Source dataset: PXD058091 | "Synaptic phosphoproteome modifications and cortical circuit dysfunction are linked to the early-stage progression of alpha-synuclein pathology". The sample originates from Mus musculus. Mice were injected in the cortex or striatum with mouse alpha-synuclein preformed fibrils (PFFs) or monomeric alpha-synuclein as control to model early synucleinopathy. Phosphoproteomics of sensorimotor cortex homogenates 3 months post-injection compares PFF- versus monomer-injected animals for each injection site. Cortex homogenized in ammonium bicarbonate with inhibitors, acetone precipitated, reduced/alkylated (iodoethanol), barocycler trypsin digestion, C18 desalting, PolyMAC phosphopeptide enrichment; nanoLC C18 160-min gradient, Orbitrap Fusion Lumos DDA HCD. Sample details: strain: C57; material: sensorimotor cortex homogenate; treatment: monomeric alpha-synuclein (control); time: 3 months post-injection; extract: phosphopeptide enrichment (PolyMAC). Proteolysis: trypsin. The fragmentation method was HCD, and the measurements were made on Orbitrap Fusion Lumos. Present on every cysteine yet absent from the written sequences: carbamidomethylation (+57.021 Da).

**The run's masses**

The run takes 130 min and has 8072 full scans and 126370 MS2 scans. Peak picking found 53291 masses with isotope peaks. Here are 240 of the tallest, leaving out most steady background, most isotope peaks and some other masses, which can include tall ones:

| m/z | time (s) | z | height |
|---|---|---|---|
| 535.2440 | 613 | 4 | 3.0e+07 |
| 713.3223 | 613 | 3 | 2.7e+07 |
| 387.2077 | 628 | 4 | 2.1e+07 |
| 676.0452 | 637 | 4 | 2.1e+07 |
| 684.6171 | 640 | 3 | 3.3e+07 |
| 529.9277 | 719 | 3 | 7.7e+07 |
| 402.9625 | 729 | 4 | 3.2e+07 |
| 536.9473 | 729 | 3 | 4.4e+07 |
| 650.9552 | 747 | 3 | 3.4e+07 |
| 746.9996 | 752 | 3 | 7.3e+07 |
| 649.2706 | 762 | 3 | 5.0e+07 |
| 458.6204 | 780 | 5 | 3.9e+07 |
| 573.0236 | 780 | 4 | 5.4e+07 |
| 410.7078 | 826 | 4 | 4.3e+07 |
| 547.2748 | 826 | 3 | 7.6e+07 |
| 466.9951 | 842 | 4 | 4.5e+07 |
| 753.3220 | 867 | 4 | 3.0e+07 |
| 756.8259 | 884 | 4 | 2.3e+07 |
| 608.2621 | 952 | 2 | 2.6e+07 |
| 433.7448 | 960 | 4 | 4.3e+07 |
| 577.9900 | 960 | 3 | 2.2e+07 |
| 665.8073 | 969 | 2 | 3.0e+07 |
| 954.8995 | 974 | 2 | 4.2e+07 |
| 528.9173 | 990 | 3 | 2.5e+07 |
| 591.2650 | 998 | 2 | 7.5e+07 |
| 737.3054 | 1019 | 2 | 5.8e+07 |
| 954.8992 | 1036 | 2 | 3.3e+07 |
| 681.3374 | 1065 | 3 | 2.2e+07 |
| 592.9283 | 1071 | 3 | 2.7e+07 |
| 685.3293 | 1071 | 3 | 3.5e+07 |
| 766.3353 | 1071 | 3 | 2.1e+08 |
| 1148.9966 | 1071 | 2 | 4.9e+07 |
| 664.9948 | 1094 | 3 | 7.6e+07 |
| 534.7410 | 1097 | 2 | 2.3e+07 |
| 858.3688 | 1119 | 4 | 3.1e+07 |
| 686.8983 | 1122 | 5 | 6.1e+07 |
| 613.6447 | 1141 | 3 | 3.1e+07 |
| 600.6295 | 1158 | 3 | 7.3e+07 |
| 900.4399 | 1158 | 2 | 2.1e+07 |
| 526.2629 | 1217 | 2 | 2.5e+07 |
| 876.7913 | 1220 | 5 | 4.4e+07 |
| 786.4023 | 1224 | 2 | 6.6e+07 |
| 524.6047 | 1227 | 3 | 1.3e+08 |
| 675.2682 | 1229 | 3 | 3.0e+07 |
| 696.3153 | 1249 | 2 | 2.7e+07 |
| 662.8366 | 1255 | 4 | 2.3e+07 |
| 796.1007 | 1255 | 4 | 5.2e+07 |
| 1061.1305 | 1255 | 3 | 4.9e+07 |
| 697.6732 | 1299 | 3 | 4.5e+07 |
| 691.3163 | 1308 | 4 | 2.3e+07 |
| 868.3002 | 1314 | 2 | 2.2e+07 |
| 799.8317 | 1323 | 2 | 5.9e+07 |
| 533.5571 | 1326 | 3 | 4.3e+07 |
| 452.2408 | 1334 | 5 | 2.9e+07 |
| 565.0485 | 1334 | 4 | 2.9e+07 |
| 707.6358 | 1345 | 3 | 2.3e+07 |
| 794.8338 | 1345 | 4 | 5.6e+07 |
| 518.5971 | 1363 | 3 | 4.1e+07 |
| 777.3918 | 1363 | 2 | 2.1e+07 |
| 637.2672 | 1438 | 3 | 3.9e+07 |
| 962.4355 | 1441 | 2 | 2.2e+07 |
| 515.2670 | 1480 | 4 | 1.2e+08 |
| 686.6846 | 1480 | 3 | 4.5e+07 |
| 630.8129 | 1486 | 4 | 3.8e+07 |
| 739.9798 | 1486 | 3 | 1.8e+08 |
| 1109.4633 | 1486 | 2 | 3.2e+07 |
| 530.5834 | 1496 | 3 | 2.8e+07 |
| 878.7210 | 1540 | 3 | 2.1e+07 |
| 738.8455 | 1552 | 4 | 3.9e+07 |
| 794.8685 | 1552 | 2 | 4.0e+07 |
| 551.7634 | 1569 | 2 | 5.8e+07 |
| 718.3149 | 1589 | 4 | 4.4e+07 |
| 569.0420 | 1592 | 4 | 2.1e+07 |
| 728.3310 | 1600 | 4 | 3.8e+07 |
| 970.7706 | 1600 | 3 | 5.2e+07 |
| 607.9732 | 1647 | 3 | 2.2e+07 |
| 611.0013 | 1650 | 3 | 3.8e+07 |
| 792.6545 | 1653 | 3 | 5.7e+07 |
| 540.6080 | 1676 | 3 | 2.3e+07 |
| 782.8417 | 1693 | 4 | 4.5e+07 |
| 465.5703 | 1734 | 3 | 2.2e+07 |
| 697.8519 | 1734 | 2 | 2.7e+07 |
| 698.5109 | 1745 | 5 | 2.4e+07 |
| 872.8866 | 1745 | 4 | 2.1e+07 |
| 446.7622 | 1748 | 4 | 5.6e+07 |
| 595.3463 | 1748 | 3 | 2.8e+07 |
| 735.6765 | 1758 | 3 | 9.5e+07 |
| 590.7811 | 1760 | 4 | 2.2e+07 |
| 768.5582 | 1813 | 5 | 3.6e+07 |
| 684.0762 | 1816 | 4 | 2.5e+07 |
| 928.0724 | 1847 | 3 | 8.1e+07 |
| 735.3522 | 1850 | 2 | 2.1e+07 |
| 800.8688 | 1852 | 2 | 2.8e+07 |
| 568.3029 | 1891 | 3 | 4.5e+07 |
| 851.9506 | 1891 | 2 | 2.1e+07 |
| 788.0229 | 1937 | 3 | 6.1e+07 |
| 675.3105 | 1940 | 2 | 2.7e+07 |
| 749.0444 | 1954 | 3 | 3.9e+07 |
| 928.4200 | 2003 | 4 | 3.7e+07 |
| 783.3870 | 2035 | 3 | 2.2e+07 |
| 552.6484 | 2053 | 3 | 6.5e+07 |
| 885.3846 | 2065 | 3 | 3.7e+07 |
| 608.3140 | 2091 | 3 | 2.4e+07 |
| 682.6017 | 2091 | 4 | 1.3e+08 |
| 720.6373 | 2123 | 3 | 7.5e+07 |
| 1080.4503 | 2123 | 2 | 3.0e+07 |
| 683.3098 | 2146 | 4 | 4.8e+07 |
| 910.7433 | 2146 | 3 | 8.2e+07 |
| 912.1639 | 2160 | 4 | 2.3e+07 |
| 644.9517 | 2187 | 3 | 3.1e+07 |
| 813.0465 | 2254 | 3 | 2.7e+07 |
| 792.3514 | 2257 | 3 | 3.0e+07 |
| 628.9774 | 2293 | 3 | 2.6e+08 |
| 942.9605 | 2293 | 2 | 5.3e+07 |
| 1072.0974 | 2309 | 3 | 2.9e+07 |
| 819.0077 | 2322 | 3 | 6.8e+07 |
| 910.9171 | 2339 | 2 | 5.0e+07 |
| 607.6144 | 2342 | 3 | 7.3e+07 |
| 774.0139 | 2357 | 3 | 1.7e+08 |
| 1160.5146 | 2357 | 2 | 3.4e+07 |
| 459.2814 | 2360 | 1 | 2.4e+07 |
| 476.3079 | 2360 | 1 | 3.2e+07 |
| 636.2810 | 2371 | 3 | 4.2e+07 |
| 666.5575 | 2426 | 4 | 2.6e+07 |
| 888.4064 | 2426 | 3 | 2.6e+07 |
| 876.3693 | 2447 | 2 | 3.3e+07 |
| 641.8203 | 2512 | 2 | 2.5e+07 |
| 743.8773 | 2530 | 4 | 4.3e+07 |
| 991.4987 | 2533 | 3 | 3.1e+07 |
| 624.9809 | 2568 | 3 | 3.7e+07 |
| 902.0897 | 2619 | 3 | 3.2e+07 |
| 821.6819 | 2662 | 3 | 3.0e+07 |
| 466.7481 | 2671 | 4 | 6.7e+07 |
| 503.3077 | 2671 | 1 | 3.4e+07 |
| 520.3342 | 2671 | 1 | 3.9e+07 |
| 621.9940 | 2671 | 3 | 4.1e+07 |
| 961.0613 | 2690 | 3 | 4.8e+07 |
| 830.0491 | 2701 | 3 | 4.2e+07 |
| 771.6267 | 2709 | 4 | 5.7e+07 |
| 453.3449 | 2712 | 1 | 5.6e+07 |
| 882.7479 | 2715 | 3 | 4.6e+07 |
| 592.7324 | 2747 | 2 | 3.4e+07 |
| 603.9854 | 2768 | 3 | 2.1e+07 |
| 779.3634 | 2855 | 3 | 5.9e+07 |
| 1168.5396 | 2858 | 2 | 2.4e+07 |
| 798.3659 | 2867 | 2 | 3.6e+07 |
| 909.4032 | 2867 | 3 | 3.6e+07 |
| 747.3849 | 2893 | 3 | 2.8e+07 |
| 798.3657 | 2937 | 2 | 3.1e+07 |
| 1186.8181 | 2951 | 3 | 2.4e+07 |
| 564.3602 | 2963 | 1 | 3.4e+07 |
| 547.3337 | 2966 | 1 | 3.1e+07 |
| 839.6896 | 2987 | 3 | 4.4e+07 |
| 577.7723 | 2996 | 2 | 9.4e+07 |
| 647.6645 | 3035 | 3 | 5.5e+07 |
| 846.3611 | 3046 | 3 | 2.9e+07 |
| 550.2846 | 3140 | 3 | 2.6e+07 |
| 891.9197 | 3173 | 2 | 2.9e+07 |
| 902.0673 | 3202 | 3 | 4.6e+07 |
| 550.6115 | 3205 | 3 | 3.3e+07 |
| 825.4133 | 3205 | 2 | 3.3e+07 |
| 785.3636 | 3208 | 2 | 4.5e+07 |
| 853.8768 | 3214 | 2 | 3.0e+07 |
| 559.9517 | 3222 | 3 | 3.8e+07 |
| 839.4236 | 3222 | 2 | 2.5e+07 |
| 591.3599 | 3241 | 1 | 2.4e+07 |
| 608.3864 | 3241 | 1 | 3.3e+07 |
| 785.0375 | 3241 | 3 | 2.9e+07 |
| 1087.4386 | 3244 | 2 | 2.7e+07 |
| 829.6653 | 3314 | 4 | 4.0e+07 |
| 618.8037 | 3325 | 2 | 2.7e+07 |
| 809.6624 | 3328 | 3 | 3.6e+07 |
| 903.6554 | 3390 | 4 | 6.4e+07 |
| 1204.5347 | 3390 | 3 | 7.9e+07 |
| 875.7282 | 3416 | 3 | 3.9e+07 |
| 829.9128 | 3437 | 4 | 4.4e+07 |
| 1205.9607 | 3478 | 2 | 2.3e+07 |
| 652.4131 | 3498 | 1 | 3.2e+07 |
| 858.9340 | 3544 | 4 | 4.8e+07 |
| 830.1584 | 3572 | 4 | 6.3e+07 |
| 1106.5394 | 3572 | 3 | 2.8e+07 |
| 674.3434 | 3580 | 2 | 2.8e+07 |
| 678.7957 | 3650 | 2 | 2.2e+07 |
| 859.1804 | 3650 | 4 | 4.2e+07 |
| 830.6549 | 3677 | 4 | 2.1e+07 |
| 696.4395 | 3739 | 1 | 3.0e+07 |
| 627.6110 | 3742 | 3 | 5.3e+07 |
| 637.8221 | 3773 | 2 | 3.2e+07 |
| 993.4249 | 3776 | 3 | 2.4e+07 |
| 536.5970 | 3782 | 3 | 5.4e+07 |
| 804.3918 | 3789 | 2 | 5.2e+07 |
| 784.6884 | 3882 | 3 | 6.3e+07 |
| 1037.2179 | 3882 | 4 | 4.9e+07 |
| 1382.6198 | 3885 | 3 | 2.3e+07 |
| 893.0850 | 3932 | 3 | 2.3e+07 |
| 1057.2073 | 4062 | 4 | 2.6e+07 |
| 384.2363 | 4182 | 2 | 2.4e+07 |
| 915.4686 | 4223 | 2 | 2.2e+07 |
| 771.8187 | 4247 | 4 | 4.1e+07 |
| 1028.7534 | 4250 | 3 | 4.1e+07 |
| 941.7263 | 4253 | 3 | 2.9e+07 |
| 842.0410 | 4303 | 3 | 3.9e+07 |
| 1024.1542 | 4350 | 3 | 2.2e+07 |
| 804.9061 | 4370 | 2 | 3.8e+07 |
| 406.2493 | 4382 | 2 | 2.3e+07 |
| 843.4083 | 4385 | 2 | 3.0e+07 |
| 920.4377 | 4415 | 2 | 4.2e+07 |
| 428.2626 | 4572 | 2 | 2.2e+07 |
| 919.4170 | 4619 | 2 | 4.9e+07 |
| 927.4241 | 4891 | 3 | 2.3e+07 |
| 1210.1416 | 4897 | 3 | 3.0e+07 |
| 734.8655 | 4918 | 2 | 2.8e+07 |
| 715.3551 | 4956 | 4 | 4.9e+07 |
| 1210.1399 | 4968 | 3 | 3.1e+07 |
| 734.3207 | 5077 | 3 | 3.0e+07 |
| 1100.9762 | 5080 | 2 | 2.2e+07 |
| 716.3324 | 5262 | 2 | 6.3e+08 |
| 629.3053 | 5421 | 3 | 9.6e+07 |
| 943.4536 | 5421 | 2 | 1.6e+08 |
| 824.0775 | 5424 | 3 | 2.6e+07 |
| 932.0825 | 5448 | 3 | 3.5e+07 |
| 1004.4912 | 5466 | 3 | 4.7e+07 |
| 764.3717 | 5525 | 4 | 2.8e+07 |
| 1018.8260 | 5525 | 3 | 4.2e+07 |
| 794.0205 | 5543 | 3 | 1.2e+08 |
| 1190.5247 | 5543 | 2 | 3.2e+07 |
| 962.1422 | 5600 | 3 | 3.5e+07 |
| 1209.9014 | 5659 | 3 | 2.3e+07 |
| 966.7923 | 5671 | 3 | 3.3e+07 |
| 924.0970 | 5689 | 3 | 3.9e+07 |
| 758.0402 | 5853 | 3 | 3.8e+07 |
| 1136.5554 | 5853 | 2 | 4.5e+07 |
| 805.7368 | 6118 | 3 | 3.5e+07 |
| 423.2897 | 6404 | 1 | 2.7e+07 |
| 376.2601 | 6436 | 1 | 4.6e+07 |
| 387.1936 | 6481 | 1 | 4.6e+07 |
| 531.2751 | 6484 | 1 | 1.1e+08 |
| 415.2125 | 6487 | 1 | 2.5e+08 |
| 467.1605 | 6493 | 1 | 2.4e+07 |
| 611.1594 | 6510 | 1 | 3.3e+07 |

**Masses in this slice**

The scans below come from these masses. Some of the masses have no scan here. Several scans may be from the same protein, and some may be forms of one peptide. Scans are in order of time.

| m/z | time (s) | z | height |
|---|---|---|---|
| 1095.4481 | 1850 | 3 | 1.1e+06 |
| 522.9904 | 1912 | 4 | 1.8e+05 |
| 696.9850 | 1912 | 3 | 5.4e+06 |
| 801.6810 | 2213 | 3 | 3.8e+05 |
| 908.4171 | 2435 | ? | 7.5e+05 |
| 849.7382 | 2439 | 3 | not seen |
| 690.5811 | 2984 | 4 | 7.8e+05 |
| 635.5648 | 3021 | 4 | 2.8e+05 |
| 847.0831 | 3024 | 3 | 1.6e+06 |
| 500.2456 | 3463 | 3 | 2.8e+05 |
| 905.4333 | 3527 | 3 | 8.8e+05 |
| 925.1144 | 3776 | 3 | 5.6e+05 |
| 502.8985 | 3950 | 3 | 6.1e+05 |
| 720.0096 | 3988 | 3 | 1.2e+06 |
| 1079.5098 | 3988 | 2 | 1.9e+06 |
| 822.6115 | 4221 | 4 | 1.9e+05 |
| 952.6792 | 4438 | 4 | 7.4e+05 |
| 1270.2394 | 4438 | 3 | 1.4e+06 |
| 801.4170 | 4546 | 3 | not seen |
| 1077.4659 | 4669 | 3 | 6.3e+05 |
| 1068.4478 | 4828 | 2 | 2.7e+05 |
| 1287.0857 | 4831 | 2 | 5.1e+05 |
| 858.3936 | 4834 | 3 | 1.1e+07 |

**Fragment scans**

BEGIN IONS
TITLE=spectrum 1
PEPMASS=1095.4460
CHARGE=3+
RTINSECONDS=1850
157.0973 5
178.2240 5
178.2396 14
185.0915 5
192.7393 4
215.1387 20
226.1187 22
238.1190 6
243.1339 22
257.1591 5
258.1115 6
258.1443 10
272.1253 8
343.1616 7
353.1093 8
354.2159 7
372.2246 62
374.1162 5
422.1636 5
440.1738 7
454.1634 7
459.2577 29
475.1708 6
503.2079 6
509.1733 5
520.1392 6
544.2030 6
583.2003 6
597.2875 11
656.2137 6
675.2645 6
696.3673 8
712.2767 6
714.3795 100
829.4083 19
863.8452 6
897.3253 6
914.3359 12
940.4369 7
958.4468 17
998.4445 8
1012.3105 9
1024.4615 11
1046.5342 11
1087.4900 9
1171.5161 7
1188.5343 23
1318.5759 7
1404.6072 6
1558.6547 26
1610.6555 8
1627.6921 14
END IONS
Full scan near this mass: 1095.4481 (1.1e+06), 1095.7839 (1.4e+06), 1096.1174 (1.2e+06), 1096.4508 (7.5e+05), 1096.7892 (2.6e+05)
Possible peptides: {"ELVGDTGSQEGDNEQPS[Phospho]GSETEEDPSASPQK": "toss-up", "ELVGDTGS[Phospho]QEGDNEQPSGSETEEDPSASPQK": "long shot", "ELVGDTGSQEGDNEQPSGS[Phospho]ETEEDPSASPQK": "long shot", "ELVGDT[Phospho]GSQEGDNEQPSGSETEEDPSASPQK": "long shot"}
These differ only in where the modification sits.
From: Small integral membrane protein 13 (Smim13, E9Q942)
Fragment assignments for the leading candidate: {"372.22": "y3", "459.26": "y4", "714.38": "y7", "829.41": "y8", "958.45": "y9", "1087.49": "y10", "1188.53": "y11", "1404.61": "y13", "243.13": "b2", "257.16": "y2-18", "258.14": "y2-17", "354.22": "y3-18", "696.37": "y7-18", "940.44": "y9-18", "1171.52": "y11-17", "1627.69": "y16-98", "597.29": "b6-18", "998.44": "b10-18", "215.14": "a2", "157.10": "internal VG", "185.09": "internal PS", "226.12": "internal QP", "272.13": "internal VGD", "343.16": "internal PSAS", "374.12": "internal EED", "475.17": "internal TEED"}

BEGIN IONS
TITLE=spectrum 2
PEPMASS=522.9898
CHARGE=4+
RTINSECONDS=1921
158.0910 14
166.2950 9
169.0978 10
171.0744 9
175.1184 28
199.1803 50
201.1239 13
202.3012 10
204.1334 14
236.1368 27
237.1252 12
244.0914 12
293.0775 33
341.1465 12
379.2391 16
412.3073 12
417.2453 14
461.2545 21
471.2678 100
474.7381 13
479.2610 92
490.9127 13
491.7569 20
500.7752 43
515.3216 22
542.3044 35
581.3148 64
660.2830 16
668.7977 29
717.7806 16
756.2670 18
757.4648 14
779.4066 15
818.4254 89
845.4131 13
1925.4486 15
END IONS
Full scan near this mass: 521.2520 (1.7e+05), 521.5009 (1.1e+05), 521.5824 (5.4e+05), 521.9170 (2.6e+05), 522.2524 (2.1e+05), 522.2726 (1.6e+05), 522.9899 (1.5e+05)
Possible peptides: {"RHSSLPTES[Phospho]DEDIAPAQR": "likely", "RHSSLPT[Phospho]ESDEDIAPAQR": "long shot"}
These differ only in where the modification sits.
From: AP-3 complex subunit delta-1 (Ap3d1, O54774)
Fragment assignments for the leading candidate: {"175.12": "y1", "471.27": "y4", "236.14": "y4(2+)", "542.30": "y5", "581.31": "b5", "779.41": "b7", "717.78": "b12(2+)", "158.09": "y1-17", "668.80": "b12-98(2+)"}

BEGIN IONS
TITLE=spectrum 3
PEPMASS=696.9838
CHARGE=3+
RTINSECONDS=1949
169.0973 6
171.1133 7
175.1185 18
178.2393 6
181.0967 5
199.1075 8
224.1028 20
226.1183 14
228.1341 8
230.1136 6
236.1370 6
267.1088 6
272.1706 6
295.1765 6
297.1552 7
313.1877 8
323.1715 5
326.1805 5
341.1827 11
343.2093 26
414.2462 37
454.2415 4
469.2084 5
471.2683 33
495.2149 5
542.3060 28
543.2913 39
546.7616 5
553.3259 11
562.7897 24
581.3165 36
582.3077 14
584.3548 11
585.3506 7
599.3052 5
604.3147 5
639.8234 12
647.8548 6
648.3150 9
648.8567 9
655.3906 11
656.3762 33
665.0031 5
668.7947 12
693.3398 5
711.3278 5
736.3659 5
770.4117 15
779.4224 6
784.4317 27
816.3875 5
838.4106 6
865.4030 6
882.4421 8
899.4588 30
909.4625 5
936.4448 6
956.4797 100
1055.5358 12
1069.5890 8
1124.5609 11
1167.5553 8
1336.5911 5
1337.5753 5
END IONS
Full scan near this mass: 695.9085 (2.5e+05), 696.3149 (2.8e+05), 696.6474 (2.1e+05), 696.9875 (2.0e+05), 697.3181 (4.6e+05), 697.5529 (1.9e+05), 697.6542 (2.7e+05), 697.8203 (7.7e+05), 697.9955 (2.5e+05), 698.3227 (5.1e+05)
Possible peptides: {"RHSSLPTES[Phospho]DEDIAPAQR": "likely", "RHSSLPT[Phospho]ESDEDIAPAQR": "long shot"}
These differ only in where the modification sits.
From: AP-3 complex subunit delta-1 (Ap3d1, O54774)
Fragment assignments for the leading candidate: {"175.12": "y1", "471.27": "y4", "236.14": "y4(2+)", "542.31": "y5", "655.39": "y6", "770.41": "y7", "899.46": "y8", "581.32": "b5", "779.42": "b7", "454.24": "y4-17", "546.76": "b10-98(2+)", "668.79": "b12-98(2+)", "297.16": "internal PAQ"}

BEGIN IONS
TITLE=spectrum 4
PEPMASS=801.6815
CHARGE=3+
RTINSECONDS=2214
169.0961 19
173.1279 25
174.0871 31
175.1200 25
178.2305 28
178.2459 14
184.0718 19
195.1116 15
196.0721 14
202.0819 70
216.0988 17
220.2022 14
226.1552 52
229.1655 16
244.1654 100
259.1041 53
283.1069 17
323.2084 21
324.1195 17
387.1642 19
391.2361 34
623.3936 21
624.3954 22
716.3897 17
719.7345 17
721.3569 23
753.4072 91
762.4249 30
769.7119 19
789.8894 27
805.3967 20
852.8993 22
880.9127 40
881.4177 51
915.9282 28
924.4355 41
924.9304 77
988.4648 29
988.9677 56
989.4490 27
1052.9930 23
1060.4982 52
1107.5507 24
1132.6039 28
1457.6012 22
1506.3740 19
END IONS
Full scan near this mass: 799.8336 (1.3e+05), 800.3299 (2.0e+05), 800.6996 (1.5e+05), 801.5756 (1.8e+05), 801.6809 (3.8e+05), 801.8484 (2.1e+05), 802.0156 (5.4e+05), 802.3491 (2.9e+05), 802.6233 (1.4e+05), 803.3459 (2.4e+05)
Possible peptides: {"NSGAGAS[Phospho]GGSGSGEN[Deamidated]GRVVSQDFPK": "very likely"}
From: Glutamate receptor 1 (Gria1, P23818)
Fragment assignments: {"244.17": "y2", "391.24": "y3", "721.36": "y6", "1132.60": "y10", "202.08": "b2", "259.10": "b3", "387.16": "b5", "226.16": "y2-18", "852.90": "y17-17(2+)", "880.91": "y18-18(2+)", "881.42": "y18-17(2+)", "924.44": "y19-98(2+)", "988.46": "y21-98(2+)", "184.07": "b2-18", "174.09": "a2", "216.10": "internal SGA", "924.93": "y19-98(2+) iso1", "988.97": "y21-98(2+) iso1"}

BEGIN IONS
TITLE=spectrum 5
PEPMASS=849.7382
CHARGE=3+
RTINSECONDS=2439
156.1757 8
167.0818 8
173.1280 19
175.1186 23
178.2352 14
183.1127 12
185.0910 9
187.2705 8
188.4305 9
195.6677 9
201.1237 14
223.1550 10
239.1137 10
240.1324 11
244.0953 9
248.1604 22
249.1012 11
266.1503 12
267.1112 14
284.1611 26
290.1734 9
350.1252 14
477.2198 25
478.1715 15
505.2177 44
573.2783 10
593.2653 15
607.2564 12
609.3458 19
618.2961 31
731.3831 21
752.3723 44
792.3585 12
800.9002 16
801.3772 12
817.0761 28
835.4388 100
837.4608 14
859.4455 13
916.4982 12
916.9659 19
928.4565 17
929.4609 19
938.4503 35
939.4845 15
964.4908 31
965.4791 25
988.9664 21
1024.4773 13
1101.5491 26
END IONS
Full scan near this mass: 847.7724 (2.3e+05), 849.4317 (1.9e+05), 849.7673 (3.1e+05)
Possible peptides: {"[Gln->pyro-Glu]-QQQHLLQSPVS[Phospho]HHEPESPHLR": "very likely", "[Gln->pyro-Glu]-QQQHLLQS[Phospho]PVSHHEPESPHLR": "long shot"}
These differ only in where the modification sits.
From: Brefeldin A-inhibited guanine nucleotide-exchange protein 1 (Arfgef1, G3X9K3)
Fragment assignments for the leading candidate: {"175.12": "y1", "609.35": "y5", "835.44": "y7", "964.49": "y8", "1101.55": "y9", "801.38": "y13(2+)", "505.22": "b4", "618.30": "b5", "731.38": "b6", "859.45": "b7", "792.36": "b13(2+)", "752.37": "y13-98(2+)", "928.46": "b8-18", "929.46": "b8-17", "477.22": "a4", "817.08": "precursor-98(3+)", "167.08": "internal SP-18", "185.09": "internal SP", "239.11": "internal HE-28", "266.15": "internal SPV-18", "267.11": "internal HE", "284.16": "internal SPV"}

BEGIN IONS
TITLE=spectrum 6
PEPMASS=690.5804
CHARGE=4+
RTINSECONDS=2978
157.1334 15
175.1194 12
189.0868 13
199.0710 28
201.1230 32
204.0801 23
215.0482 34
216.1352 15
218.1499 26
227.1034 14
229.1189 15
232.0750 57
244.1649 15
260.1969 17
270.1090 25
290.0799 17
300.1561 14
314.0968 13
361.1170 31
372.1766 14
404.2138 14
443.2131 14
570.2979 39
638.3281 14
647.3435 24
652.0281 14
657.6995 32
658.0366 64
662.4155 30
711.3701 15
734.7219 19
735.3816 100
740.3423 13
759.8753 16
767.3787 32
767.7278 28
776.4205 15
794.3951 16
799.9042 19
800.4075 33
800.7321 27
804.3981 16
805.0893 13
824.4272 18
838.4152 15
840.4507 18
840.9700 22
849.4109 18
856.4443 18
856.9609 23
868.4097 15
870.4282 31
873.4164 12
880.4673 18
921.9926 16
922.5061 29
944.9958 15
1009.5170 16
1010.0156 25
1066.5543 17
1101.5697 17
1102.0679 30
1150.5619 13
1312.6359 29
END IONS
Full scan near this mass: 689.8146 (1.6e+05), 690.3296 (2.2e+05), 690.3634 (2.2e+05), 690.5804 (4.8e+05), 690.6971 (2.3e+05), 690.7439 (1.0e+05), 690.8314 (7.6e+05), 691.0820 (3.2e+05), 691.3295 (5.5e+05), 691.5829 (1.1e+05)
Possible peptides: {"ACEVALEEIKVETEKQS[Phospho]PPHGEAK": "very likely"}
From: Brefeldin A-inhibited guanine nucleotide-exchange protein 1 (Arfgef1, G3X9K3)
Fragment assignments: {"218.15": "y2", "404.21": "y4", "638.33": "y6", "735.38": "y7", "1150.56": "y20(2+)", "767.38": "y20(3+)", "800.41": "y21(3+)", "232.08": "b2", "361.12": "b3", "740.34": "b19(3+)", "201.12": "y2-17", "804.40": "y8-98", "759.88": "y14-98(2+)", "880.47": "y16-98(2+)", "945.00": "y17-98(2+)", "1009.52": "y18-98(2+)", "1101.57": "y20-98(2+)", "204.08": "a2", "300.16": "internal EVA", "372.18": "internal LEE", "443.21": "internal ALEE", "1010.02": "y18-98(2+) iso1", "1102.07": "y20-98(2+) iso1"}

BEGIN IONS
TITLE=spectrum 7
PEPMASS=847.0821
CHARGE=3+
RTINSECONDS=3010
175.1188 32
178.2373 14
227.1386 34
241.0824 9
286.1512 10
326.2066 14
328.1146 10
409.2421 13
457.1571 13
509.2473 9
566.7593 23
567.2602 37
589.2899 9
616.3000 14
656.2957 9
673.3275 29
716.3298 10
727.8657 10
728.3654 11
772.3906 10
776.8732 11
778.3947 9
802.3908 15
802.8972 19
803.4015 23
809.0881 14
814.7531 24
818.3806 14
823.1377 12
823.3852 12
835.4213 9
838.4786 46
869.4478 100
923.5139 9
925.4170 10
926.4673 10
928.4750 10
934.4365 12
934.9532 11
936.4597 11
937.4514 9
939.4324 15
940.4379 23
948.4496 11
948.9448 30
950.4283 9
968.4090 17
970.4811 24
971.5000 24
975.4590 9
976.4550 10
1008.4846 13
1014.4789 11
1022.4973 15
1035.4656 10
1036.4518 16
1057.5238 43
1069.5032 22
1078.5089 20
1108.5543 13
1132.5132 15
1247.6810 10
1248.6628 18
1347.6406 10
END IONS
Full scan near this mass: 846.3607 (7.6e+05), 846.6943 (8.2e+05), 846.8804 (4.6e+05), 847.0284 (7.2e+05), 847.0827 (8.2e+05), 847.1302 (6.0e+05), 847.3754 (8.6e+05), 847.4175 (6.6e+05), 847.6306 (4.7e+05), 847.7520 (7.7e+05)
Possible peptides: {"[Acetyl]-ALVTVSRS[Phospho]PPASGHSTPVGPTQDR": "toss-up", "[Acetyl]-ALVT[Phospho]VSRSPPASGHSTPVGPTQDR": "long shot", "[Acetyl]-ALVTVS[Phospho]RSPPASGHSTPVGPTQDR": "long shot"}
These differ only in where the modification sits.
From: Protein phosphatase Slingshot homolog 3 (Ssh3, Q8K330)
Fragment assignments for the leading candidate: {"175.12": "y1", "616.30": "y5", "673.33": "y6", "772.39": "y7", "869.45": "y8", "970.48": "y9", "1057.52": "y10", "802.39": "y16(2+)", "227.14": "b2", "326.21": "b3", "936.46": "b8", "656.30": "y6-17", "589.29": "y11-17(2+)", "409.24": "b4-18", "838.48": "b8-98", "1247.68": "b13-98", "776.87": "b15-17(2+)", "835.42": "b17-98(2+)", "802.90": "y16(2+) iso1", "803.40": "y16(2+) iso2"}

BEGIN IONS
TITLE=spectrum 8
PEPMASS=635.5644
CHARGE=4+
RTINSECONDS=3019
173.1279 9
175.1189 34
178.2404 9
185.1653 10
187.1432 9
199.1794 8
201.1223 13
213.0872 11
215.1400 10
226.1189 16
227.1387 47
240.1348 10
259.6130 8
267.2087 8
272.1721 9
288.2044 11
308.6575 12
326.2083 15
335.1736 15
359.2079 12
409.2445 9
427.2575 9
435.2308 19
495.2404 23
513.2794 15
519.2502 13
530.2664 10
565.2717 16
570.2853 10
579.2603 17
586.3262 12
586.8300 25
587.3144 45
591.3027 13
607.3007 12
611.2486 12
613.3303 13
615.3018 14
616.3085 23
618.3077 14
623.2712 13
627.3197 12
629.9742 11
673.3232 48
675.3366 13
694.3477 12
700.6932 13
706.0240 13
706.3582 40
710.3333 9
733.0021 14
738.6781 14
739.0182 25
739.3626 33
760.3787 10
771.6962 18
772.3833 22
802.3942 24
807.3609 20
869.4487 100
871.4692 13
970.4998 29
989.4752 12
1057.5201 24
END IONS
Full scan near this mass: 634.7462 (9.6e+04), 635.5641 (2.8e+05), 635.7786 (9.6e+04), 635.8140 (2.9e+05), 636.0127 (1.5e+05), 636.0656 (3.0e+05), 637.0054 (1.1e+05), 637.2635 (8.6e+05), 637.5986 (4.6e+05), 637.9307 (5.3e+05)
Possible peptides: {"[Acetyl]-ALVTVSRS[Phospho]PPASGHSTPVGPTQDR": "likely", "[Acetyl]-ALVTVS[Phospho]RSPPASGHSTPVGPTQDR": "long shot"}
These differ only in where the modification sits.
From: Protein phosphatase Slingshot homolog 3 (Ssh3, Q8K330)
Fragment assignments for the leading candidate: {"175.12": "y1", "519.25": "y4", "616.31": "y5", "308.66": "y5(2+)", "673.32": "y6", "772.38": "y7", "869.45": "y8", "435.23": "y8(2+)", "970.50": "y9", "1057.52": "y10", "802.39": "y16(2+)", "738.68": "y21(3+)", "771.70": "y22(3+)", "607.30": "y23(4+)", "227.14": "b2", "326.21": "b3", "427.26": "b4", "409.24": "b4-18", "173.13": "internal VT-28", "201.12": "internal VT", "739.02": "y21(3+) iso1"}

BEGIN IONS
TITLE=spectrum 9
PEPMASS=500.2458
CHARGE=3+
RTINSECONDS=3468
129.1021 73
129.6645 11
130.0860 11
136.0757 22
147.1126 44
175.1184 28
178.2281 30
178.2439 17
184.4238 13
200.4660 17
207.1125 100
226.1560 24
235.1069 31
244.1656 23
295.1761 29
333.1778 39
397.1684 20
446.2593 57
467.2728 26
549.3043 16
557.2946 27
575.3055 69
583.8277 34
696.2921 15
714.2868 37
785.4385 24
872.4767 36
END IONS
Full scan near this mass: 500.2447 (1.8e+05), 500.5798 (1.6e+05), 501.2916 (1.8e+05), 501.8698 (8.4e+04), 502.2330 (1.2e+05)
Possible peptides: {"SFS[Phospho]PKSPLELGEK": "near certain"}
From: NGFI-A-binding protein 2 (Nab2, Q61127)
Fragment assignments: {"147.11": "y1", "333.18": "y3", "446.26": "y4", "575.31": "y5", "785.44": "y7", "872.48": "y8", "549.30": "y10(2+)", "235.11": "b2", "714.29": "b6", "129.10": "y1-18", "130.09": "y1-17", "557.29": "y5-18", "583.83": "y11-98(2+)", "397.17": "b7-18(2+)", "207.11": "a2", "226.16": "internal PK"}

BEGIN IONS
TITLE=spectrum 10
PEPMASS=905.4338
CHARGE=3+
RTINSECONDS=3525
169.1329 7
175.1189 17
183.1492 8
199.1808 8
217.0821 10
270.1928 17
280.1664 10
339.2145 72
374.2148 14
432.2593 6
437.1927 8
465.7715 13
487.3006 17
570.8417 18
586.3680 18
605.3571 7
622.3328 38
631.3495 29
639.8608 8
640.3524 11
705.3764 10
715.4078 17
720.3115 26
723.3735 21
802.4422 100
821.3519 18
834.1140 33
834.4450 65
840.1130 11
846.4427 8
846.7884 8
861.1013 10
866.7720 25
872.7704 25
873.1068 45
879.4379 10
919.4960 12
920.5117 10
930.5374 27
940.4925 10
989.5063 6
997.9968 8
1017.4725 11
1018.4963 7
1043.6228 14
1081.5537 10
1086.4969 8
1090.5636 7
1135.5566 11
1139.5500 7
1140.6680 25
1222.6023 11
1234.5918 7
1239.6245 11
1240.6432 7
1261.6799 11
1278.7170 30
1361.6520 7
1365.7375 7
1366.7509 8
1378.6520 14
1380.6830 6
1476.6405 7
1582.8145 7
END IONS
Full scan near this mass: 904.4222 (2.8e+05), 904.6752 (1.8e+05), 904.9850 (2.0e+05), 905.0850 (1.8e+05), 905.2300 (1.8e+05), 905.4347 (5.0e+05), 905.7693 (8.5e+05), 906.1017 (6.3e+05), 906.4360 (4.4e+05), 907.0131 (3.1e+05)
Possible peptides: {"RIS[Phospho]PADTPVSESSS[Phospho]PLKSEVLAQR": "very likely", "RIS[Phospho]PADTPVSESS[Phospho]SPLKSEVLAQR": "long shot"}
These differ only in where the modification sits.
From: T-box brain protein 1 (Tbr1, Q64336)
Fragment assignments for the leading candidate: {"175.12": "y1", "374.21": "y3", "487.30": "y4", "586.37": "y5", "715.41": "y6", "802.44": "y7", "930.54": "y8", "465.77": "y8(2+)", "1043.62": "y9", "1140.67": "y10", "570.84": "y10(2+)", "998.00": "y18(2+)", "1139.55": "y21(2+)", "270.19": "b2", "437.19": "b3", "720.31": "b6", "821.35": "b7", "1017.47": "b9", "605.36": "y11-98(2+)", "1090.56": "y21-98(2+)", "339.21": "b3-98", "622.33": "b6-98", "723.37": "b7-98", "919.50": "b9-98", "1086.50": "b10-18", "1222.60": "b12-98", "1476.64": "b14-98", "872.77": "precursor-98(3+)", "217.08": "internal DT", "873.11": "precursor-98(3+) iso1"}

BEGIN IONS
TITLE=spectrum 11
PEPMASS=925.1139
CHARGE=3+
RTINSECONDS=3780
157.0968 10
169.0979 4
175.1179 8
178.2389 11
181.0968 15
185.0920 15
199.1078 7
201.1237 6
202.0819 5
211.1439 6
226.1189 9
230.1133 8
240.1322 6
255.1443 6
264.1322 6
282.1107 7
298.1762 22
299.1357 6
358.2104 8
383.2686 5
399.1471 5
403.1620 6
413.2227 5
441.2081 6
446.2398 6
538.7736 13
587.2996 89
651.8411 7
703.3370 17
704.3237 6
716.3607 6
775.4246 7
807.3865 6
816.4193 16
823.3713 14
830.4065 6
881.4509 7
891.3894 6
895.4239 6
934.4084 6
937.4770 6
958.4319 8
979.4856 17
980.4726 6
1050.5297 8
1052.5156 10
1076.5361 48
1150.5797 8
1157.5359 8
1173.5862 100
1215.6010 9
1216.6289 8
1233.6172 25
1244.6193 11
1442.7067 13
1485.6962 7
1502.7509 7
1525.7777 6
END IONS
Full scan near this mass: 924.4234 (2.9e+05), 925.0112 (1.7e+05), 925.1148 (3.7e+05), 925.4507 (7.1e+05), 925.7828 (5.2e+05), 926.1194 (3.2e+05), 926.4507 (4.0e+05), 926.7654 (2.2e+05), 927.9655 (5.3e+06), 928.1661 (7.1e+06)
Possible peptides: {"SPLLSASHSGNVT[Phospho]PTAPPYLQESSPR": "very likely"}
From: Type 2 phosphatidylinositol 4,5-bisphosphate 4-phosphatase (Pip4p2, Q9CZX7)
Fragment assignments: {"175.12": "y1", "446.24": "y4", "703.34": "y6", "816.42": "y7", "979.49": "y8", "1076.54": "y9", "538.77": "y9(2+)", "1173.59": "y10", "587.30": "y10(2+)", "1244.62": "y11", "1442.71": "y13", "185.09": "b2", "298.18": "b3", "937.48": "b10", "1150.58": "b12", "255.14": "y2-17", "1525.78": "y14-98", "1233.62": "b13-98", "716.36": "b15-98(2+)", "1502.75": "b16-98", "157.10": "a2", "169.10": "internal AP", "181.10": "internal PT-18", "199.11": "internal PT", "201.12": "internal LS", "211.14": "internal PL"}

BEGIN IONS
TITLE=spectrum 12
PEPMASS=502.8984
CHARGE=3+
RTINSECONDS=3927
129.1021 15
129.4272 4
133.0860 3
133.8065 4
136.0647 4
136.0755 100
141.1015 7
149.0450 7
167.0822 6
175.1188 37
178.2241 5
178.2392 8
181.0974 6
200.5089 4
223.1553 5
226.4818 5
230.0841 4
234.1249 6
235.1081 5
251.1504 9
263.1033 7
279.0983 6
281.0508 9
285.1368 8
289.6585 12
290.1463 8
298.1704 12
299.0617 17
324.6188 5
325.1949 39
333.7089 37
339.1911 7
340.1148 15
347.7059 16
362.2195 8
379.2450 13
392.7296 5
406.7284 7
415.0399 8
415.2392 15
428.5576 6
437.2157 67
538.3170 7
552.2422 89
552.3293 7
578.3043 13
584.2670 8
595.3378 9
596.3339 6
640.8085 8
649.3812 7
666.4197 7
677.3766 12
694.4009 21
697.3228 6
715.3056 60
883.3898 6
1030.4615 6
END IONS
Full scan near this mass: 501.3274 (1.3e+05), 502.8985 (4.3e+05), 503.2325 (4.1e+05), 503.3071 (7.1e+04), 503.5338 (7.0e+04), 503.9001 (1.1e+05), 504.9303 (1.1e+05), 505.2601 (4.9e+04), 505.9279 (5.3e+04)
Possible peptides: {"KLHFS[Phospho]VYDFDR": "near certain"}
From: Synaptotagmin-3 (Syt3, O35681) (or a close relative)
Fragment assignments: {"175.12": "y1", "290.15": "y2", "437.22": "y3", "552.24": "y4", "715.31": "y5", "379.25": "b3", "883.39": "y7-98", "1030.46": "y8-98", "584.27": "y9-98(2+)", "640.81": "y10-98(2+)", "362.22": "b3-17", "595.34": "b5-98", "298.17": "b5-98(2+)", "694.40": "b6-98", "347.71": "b6-98(2+)", "223.16": "internal LH-28", "235.11": "internal DF-28", "251.15": "internal LH", "263.10": "internal DF", "279.10": "internal YD", "285.14": "internal HF", "136.08": "Y immonium"}

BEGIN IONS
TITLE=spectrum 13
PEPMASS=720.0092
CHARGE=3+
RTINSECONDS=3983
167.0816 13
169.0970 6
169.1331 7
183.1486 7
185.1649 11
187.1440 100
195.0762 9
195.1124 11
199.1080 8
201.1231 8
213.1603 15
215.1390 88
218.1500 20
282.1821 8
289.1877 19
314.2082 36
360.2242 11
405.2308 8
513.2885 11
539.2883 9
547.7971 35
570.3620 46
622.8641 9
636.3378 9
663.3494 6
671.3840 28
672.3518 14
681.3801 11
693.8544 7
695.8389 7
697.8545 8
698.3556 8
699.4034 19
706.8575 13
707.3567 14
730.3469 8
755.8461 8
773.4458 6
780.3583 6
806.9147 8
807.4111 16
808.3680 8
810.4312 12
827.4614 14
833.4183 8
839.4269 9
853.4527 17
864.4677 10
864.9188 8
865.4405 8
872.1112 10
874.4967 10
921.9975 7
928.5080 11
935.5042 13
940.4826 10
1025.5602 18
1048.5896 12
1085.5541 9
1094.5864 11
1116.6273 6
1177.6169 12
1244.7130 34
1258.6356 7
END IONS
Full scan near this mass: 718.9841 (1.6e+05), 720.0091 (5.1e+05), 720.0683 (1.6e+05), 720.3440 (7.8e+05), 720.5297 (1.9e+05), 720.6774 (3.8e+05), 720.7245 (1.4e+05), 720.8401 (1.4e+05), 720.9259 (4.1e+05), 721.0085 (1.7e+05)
Possible peptides: {"TLVLSSS[Phospho]PTS[Phospho]PTQEPLAAAK": "very likely"}
From: Rab-3A-interacting protein (Rab3ip, Q68EF0)
Fragment assignments: {"218.15": "y2", "289.19": "y3", "360.22": "y4", "570.36": "y6", "699.40": "y7", "827.46": "y8", "928.51": "y9", "1025.56": "y10", "513.29": "y10(2+)", "695.84": "y13(2+)", "215.14": "b2", "314.21": "b3", "201.12": "y2-17", "810.43": "y8-17", "405.23": "y8-18(2+)", "1094.59": "y11-98", "547.80": "y11-98(2+)", "730.35": "y14-98(2+)", "187.14": "a2", "185.16": "internal LV-28", "199.11": "internal PT", "213.16": "internal LV", "282.18": "internal PLA"}

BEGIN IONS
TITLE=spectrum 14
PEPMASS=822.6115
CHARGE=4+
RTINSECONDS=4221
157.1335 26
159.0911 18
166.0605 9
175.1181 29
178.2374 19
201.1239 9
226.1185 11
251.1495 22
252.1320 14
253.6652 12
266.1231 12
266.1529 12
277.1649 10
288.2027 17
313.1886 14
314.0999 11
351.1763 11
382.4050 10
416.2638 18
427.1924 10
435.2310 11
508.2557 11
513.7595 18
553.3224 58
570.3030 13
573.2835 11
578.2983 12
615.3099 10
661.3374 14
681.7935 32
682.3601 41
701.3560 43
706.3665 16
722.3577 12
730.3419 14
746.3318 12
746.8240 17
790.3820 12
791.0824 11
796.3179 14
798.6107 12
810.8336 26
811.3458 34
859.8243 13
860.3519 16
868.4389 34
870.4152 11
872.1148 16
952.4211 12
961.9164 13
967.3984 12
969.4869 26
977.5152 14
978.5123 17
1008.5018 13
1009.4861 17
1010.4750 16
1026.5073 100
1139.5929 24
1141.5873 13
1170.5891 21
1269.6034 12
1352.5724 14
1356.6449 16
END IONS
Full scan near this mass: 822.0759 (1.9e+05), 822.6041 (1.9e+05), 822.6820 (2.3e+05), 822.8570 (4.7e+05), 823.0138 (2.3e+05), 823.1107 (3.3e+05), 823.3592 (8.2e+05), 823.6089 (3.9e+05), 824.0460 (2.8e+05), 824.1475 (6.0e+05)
Possible peptides: {"ALQQHQHGYDS[Phospho]DEEVDSELGTWEHQLR": "near certain"}
From: SURP and G-patch domain-containing protein 1 (Sugp1, Q8CH02)
Fragment assignments: {"175.12": "y1", "288.20": "y2", "416.26": "y3", "553.32": "y4", "277.16": "y4(2+)", "682.36": "y5", "868.44": "y6", "969.49": "y7", "1026.51": "y8", "513.76": "y8(2+)", "1139.59": "y9", "570.30": "y9(2+)", "313.19": "b3", "578.30": "b5", "706.37": "b6", "859.82": "b14(2+)", "1008.50": "y8-18", "1009.49": "y8-17", "681.79": "b12-98(2+)", "810.83": "b14-98(2+)", "157.13": "a2", "266.12": "internal QH", "159.09": "W immonium"}

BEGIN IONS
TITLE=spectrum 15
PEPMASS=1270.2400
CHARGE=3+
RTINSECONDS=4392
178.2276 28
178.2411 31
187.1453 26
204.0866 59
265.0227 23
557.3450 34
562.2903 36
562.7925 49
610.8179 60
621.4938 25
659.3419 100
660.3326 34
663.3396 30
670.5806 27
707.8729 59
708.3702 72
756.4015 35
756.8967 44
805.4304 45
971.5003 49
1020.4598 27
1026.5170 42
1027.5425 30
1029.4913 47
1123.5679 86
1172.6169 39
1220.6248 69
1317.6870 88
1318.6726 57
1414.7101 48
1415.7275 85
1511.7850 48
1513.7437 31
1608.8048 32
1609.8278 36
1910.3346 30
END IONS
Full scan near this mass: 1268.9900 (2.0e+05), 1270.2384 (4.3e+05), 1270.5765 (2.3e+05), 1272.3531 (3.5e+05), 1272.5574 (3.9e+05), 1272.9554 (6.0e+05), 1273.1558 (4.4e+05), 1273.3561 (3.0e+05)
Possible peptides: no reliable match

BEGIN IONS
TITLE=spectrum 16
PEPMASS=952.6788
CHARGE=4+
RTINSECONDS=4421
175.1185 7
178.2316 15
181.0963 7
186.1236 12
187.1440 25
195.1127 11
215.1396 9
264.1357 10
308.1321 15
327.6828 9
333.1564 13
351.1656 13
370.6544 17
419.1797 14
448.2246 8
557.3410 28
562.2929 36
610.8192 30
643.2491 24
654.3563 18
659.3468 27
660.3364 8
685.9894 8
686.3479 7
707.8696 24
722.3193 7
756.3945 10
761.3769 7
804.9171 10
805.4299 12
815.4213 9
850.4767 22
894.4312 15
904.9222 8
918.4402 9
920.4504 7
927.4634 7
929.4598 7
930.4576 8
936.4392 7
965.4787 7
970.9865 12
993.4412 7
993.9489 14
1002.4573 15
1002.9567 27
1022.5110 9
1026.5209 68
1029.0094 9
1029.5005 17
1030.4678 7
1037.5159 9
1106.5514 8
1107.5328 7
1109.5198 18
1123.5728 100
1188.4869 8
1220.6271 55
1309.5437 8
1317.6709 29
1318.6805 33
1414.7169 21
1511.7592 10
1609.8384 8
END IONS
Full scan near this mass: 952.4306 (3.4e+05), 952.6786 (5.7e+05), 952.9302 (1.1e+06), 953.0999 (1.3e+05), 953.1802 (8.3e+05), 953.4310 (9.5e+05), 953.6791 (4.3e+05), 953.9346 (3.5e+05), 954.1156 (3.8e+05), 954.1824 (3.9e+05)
Possible peptides: {"TLGSQSFNTSDSTMLT[Phospho]PPSS[Phospho]PPPPPPPNEEPATLR": "long shot", "TLGSQSFNTSDS[Phospho]TMLT[Phospho]PPSSPPPPPPPNEEPATLR": "long shot", "TLGSQSFNTSDSTMLT[Phospho]PPS[Phospho]SPPPPPPPNEEPATLR": "long shot", "TLGSQSFNTSDS[Phospho]TMLTPPSS[Phospho]PPPPPPPNEEPATLR": "long shot"}
These differ only in where the modification sits.
From: [F-actin]-monooxygenase MICAL3 (Mical3, Q8CJ19), if the peptide is right
Fragment assignments for the leading candidate: {"175.12": "y1", "557.34": "y5", "815.42": "y7", "929.46": "y8", "1026.52": "y9", "1123.57": "y10", "562.29": "y10(2+)", "1220.63": "y11", "610.82": "y11(2+)", "1317.67": "y12", "659.35": "y12(2+)", "1414.72": "y13", "707.87": "y13(2+)", "1511.76": "y14", "756.39": "y14(2+)", "804.92": "y15(2+)", "1029.01": "y19(2+)", "215.14": "b2", "936.44": "b9", "186.12": "y3-18(2+)", "1106.55": "y10-17", "918.44": "b9-18", "1309.54": "b13-17", "187.14": "a2", "195.11": "internal PP", "643.25": "internal PPSS[Phospho]PP", "930.46": "y8 iso1", "1318.68": "y12 iso1"}

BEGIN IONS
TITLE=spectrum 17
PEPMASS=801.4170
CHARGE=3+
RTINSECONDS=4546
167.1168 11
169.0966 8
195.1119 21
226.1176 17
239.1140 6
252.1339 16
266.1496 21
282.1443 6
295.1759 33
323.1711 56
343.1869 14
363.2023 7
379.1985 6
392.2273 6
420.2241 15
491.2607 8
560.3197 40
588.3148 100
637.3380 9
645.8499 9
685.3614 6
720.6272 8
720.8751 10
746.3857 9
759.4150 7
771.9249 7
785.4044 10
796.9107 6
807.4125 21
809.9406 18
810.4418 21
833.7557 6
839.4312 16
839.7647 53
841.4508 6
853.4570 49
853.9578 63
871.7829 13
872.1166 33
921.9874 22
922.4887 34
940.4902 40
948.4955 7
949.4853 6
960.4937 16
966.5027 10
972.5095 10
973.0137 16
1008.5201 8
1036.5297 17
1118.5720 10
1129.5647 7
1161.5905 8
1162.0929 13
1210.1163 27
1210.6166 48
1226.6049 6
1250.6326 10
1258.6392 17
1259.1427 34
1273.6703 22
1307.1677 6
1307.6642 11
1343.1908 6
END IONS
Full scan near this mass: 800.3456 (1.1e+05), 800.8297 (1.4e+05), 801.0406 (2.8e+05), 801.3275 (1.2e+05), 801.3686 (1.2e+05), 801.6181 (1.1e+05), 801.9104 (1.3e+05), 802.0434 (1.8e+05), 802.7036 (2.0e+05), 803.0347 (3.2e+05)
Possible peptides: no reliable match

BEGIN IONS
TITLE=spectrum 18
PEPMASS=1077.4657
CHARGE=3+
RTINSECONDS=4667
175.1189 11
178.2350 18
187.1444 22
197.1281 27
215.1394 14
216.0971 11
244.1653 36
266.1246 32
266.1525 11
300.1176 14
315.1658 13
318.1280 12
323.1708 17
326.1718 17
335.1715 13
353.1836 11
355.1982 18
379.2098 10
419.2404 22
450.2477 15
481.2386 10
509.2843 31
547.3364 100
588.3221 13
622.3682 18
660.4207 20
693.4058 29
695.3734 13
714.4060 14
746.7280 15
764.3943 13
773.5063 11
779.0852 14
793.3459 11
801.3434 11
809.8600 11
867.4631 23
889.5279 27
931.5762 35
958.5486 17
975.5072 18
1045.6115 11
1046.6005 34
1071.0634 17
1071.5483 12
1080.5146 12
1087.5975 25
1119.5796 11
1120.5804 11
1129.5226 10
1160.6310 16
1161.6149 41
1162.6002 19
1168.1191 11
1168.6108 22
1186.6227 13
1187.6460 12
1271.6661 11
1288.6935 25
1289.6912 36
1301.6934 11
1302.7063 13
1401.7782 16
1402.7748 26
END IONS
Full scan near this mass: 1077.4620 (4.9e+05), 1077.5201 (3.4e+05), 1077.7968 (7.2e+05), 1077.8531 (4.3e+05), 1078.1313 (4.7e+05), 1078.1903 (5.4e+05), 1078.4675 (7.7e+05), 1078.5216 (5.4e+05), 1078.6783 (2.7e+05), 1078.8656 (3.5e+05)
Possible peptides: {"LTESMTNVLEGDS[Phospho]MDQDVES[Phospho]PVAIHQPK": "toss-up", "LTESMT[Phospho]NVLEGDSMDQDVES[Phospho]PVAIHQPK": "long shot", "LTES[Phospho]MTNVLEGDSMDQDVES[Phospho]PVAIHQPK": "long shot"}
These differ only in where the modification sits.
From: G protein-activated inward rectifier potassium channel 2 (Kcnj6, Q0VB45)
Fragment assignments for the leading candidate: {"244.17": "y2", "509.28": "y4", "622.37": "y5", "693.41": "y6", "889.53": "y8", "215.14": "b2", "355.20": "y3-17", "958.55": "y9-98", "1087.60": "y10-98", "1301.69": "y12-98", "197.13": "b2-18", "326.17": "b3-18", "187.14": "a2", "300.12": "internal TES-18", "315.17": "internal TNV", "318.13": "internal TES", "379.21": "internal IHQ", "450.25": "internal AIHQ", "1302.71": "y12-98 iso1"}

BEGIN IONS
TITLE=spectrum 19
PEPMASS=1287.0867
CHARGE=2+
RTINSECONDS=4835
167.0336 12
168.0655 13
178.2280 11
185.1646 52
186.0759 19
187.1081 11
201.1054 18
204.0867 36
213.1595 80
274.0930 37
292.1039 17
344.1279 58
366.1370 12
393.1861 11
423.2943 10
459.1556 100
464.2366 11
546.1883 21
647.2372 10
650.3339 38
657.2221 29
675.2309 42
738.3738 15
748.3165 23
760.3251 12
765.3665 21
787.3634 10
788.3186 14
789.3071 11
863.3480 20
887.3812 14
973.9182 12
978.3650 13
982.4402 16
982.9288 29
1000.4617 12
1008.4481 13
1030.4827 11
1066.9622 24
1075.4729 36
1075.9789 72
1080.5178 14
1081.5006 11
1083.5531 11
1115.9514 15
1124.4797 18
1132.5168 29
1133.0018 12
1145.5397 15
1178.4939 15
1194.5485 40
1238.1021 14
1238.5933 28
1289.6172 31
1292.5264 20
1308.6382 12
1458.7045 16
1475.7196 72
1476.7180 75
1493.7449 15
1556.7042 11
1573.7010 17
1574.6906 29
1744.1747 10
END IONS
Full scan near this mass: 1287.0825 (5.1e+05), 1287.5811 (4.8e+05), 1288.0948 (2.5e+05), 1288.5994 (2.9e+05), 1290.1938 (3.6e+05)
Possible peptides: {"LVLPMDDSEPALNSLDDTRHS[Phospho]PA": "very likely"}
From: Sodium/hydrogen exchanger 6 (Slc9a6, A1L3P4)
Fragment assignments: {"187.11": "y2", "748.32": "y6", "863.35": "y7", "978.37": "y8", "1178.49": "y10", "1292.53": "y11", "1573.70": "y14", "787.36": "y14(2+)", "1124.48": "y20(2+)", "213.16": "b2", "423.29": "b4", "1000.46": "b9", "393.19": "y4-98", "650.33": "y6-98", "765.37": "y7-98", "1080.52": "y10-98", "1194.55": "y11-98", "1475.72": "y14-98", "1556.70": "y14-17", "738.37": "y14-98(2+)", "1075.47": "y20-98(2+)", "1115.95": "y20-17(2+)", "982.44": "b9-18", "185.16": "a2", "1238.10": "precursor-98(2+)", "344.13": "internal PMD", "459.16": "internal PMDD", "546.19": "internal PMDDS", "675.23": "internal PMDDSE", "1075.98": "y20-98(2+) iso1", "1238.59": "precursor-98(2+) iso1", "1476.72": "y14-98 iso1"}

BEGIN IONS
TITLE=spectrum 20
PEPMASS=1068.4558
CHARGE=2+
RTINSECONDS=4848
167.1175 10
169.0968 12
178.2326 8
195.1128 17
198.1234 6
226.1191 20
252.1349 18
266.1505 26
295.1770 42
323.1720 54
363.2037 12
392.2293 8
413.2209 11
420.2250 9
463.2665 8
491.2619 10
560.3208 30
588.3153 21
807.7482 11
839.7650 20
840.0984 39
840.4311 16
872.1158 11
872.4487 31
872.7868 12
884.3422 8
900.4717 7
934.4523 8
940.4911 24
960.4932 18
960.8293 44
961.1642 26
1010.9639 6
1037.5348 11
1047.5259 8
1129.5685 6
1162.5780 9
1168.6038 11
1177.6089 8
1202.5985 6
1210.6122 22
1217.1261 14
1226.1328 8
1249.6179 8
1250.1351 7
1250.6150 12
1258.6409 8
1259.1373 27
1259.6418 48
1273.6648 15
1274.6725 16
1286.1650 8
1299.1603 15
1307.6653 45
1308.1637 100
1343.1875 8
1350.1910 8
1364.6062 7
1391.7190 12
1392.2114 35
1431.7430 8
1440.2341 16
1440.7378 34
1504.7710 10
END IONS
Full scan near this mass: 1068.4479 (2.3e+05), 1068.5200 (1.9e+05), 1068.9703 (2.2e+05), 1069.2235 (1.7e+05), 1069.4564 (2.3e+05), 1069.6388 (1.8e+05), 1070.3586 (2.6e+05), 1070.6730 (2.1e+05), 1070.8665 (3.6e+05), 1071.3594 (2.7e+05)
Possible peptides: {"QLSFS[Phospho]EDSDLSSDDILER": "toss-up", "QLS[Phospho]FSEDSDLSSDDILER": "long shot"}
These differ only in where the modification sits.
From: [F-actin]-monooxygenase MICAL3 (Mical3, Q8CJ19), if the peptide is right
Fragment assignments for the leading candidate: {"934.45": "y8", "1047.53": "y9", "1162.58": "y10", "1364.61": "y12"}

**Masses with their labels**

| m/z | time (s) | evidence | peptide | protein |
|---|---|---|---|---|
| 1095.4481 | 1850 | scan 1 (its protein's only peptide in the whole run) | ELVGDTGSQEGDNEQPS[Phospho]GSETEEDPSASPQK (site uncertain) | Smim13 (rests on one peptide) |
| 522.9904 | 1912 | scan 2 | RHSSLPTES[Phospho]DEDIAPAQR (site uncertain) | Ap3d1 |
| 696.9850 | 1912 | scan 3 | RHSSLPTES[Phospho]DEDIAPAQR (site uncertain) | Ap3d1 |
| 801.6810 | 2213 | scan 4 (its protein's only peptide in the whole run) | NSGAGAS[Phospho]GGSGSGEN[Deamidated]GRVVSQDFPK | Gria1 (rests on one peptide) |
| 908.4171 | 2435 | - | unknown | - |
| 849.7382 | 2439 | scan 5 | [Gln->pyro-Glu]-QQQHLLQSPVS[Phospho]HHEPESPHLR (site uncertain) | Arfgef1 |
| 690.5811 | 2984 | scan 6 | ACEVALEEIKVETEKQS[Phospho]PPHGEAK | Arfgef1 |
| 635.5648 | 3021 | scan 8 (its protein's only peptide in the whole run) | [Acetyl]-ALVTVSRS[Phospho]PPASGHSTPVGPTQDR (site uncertain) | Ssh3 (rests on one peptide) |
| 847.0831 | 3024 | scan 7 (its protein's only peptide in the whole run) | [Acetyl]-ALVTVSRS[Phospho]PPASGHSTPVGPTQDR (site uncertain) | Ssh3 (rests on one peptide) |
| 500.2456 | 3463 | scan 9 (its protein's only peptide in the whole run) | SFS[Phospho]PKSPLELGEK | Nab2 (rests on one peptide) |
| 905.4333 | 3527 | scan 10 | RIS[Phospho]PADTPVSESSS[Phospho]PLKSEVLAQR (site uncertain) | Tbr1 |
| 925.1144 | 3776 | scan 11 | SPLLSASHSGNVT[Phospho]PTAPPYLQESSPR | Pip4p2 |
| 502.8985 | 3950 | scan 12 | KLHFS[Phospho]VYDFDR | Syt3 (or a close relative) |
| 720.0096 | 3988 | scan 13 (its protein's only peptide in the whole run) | TLVLSSS[Phospho]PTS[Phospho]PTQEPLAAAK | Rab3ip (rests on one peptide) |
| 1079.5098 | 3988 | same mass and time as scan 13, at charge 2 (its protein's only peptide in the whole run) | TLVLSSS[Phospho]PTS[Phospho]PTQEPLAAAK | Rab3ip (rests on one peptide) |
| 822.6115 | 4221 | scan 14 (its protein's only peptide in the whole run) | ALQQHQHGYDS[Phospho]DEEVDSELGTWEHQLR | Sugp1 (rests on one peptide) |
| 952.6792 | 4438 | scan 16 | TLGSQSFNTSDSTMLT[Phospho]PPSS[Phospho]PPPPPPPNEEPATLR (only a guess) | Mical3, if the peptide is right |
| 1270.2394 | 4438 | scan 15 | unknown | - |
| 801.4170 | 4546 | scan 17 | unknown | - |
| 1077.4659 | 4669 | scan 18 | LTESMTNVLEGDS[Phospho]MDQDVES[Phospho]PVAIHQPK (site uncertain) | Kcnj6 |
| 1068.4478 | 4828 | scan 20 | QLSFS[Phospho]EDSDLSSDDILER (only a guess) | Mical3, if the peptide is right |
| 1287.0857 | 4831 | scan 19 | LVLPMDDSEPALNSLDDTRHS[Phospho]PA | Slc9a6 |
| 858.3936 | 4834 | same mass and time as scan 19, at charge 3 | LVLPMDDSEPALNSLDDTRHS[Phospho]PA | Slc9a6 |

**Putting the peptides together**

- Scans 5 and 6: 2 peptides of Brefeldin A-inhibited guanine nucleotide-exchange protein 1 (Arfgef1, G3X9K3). These scans cover residues 36-59 and 227-247 of its 1846 residues.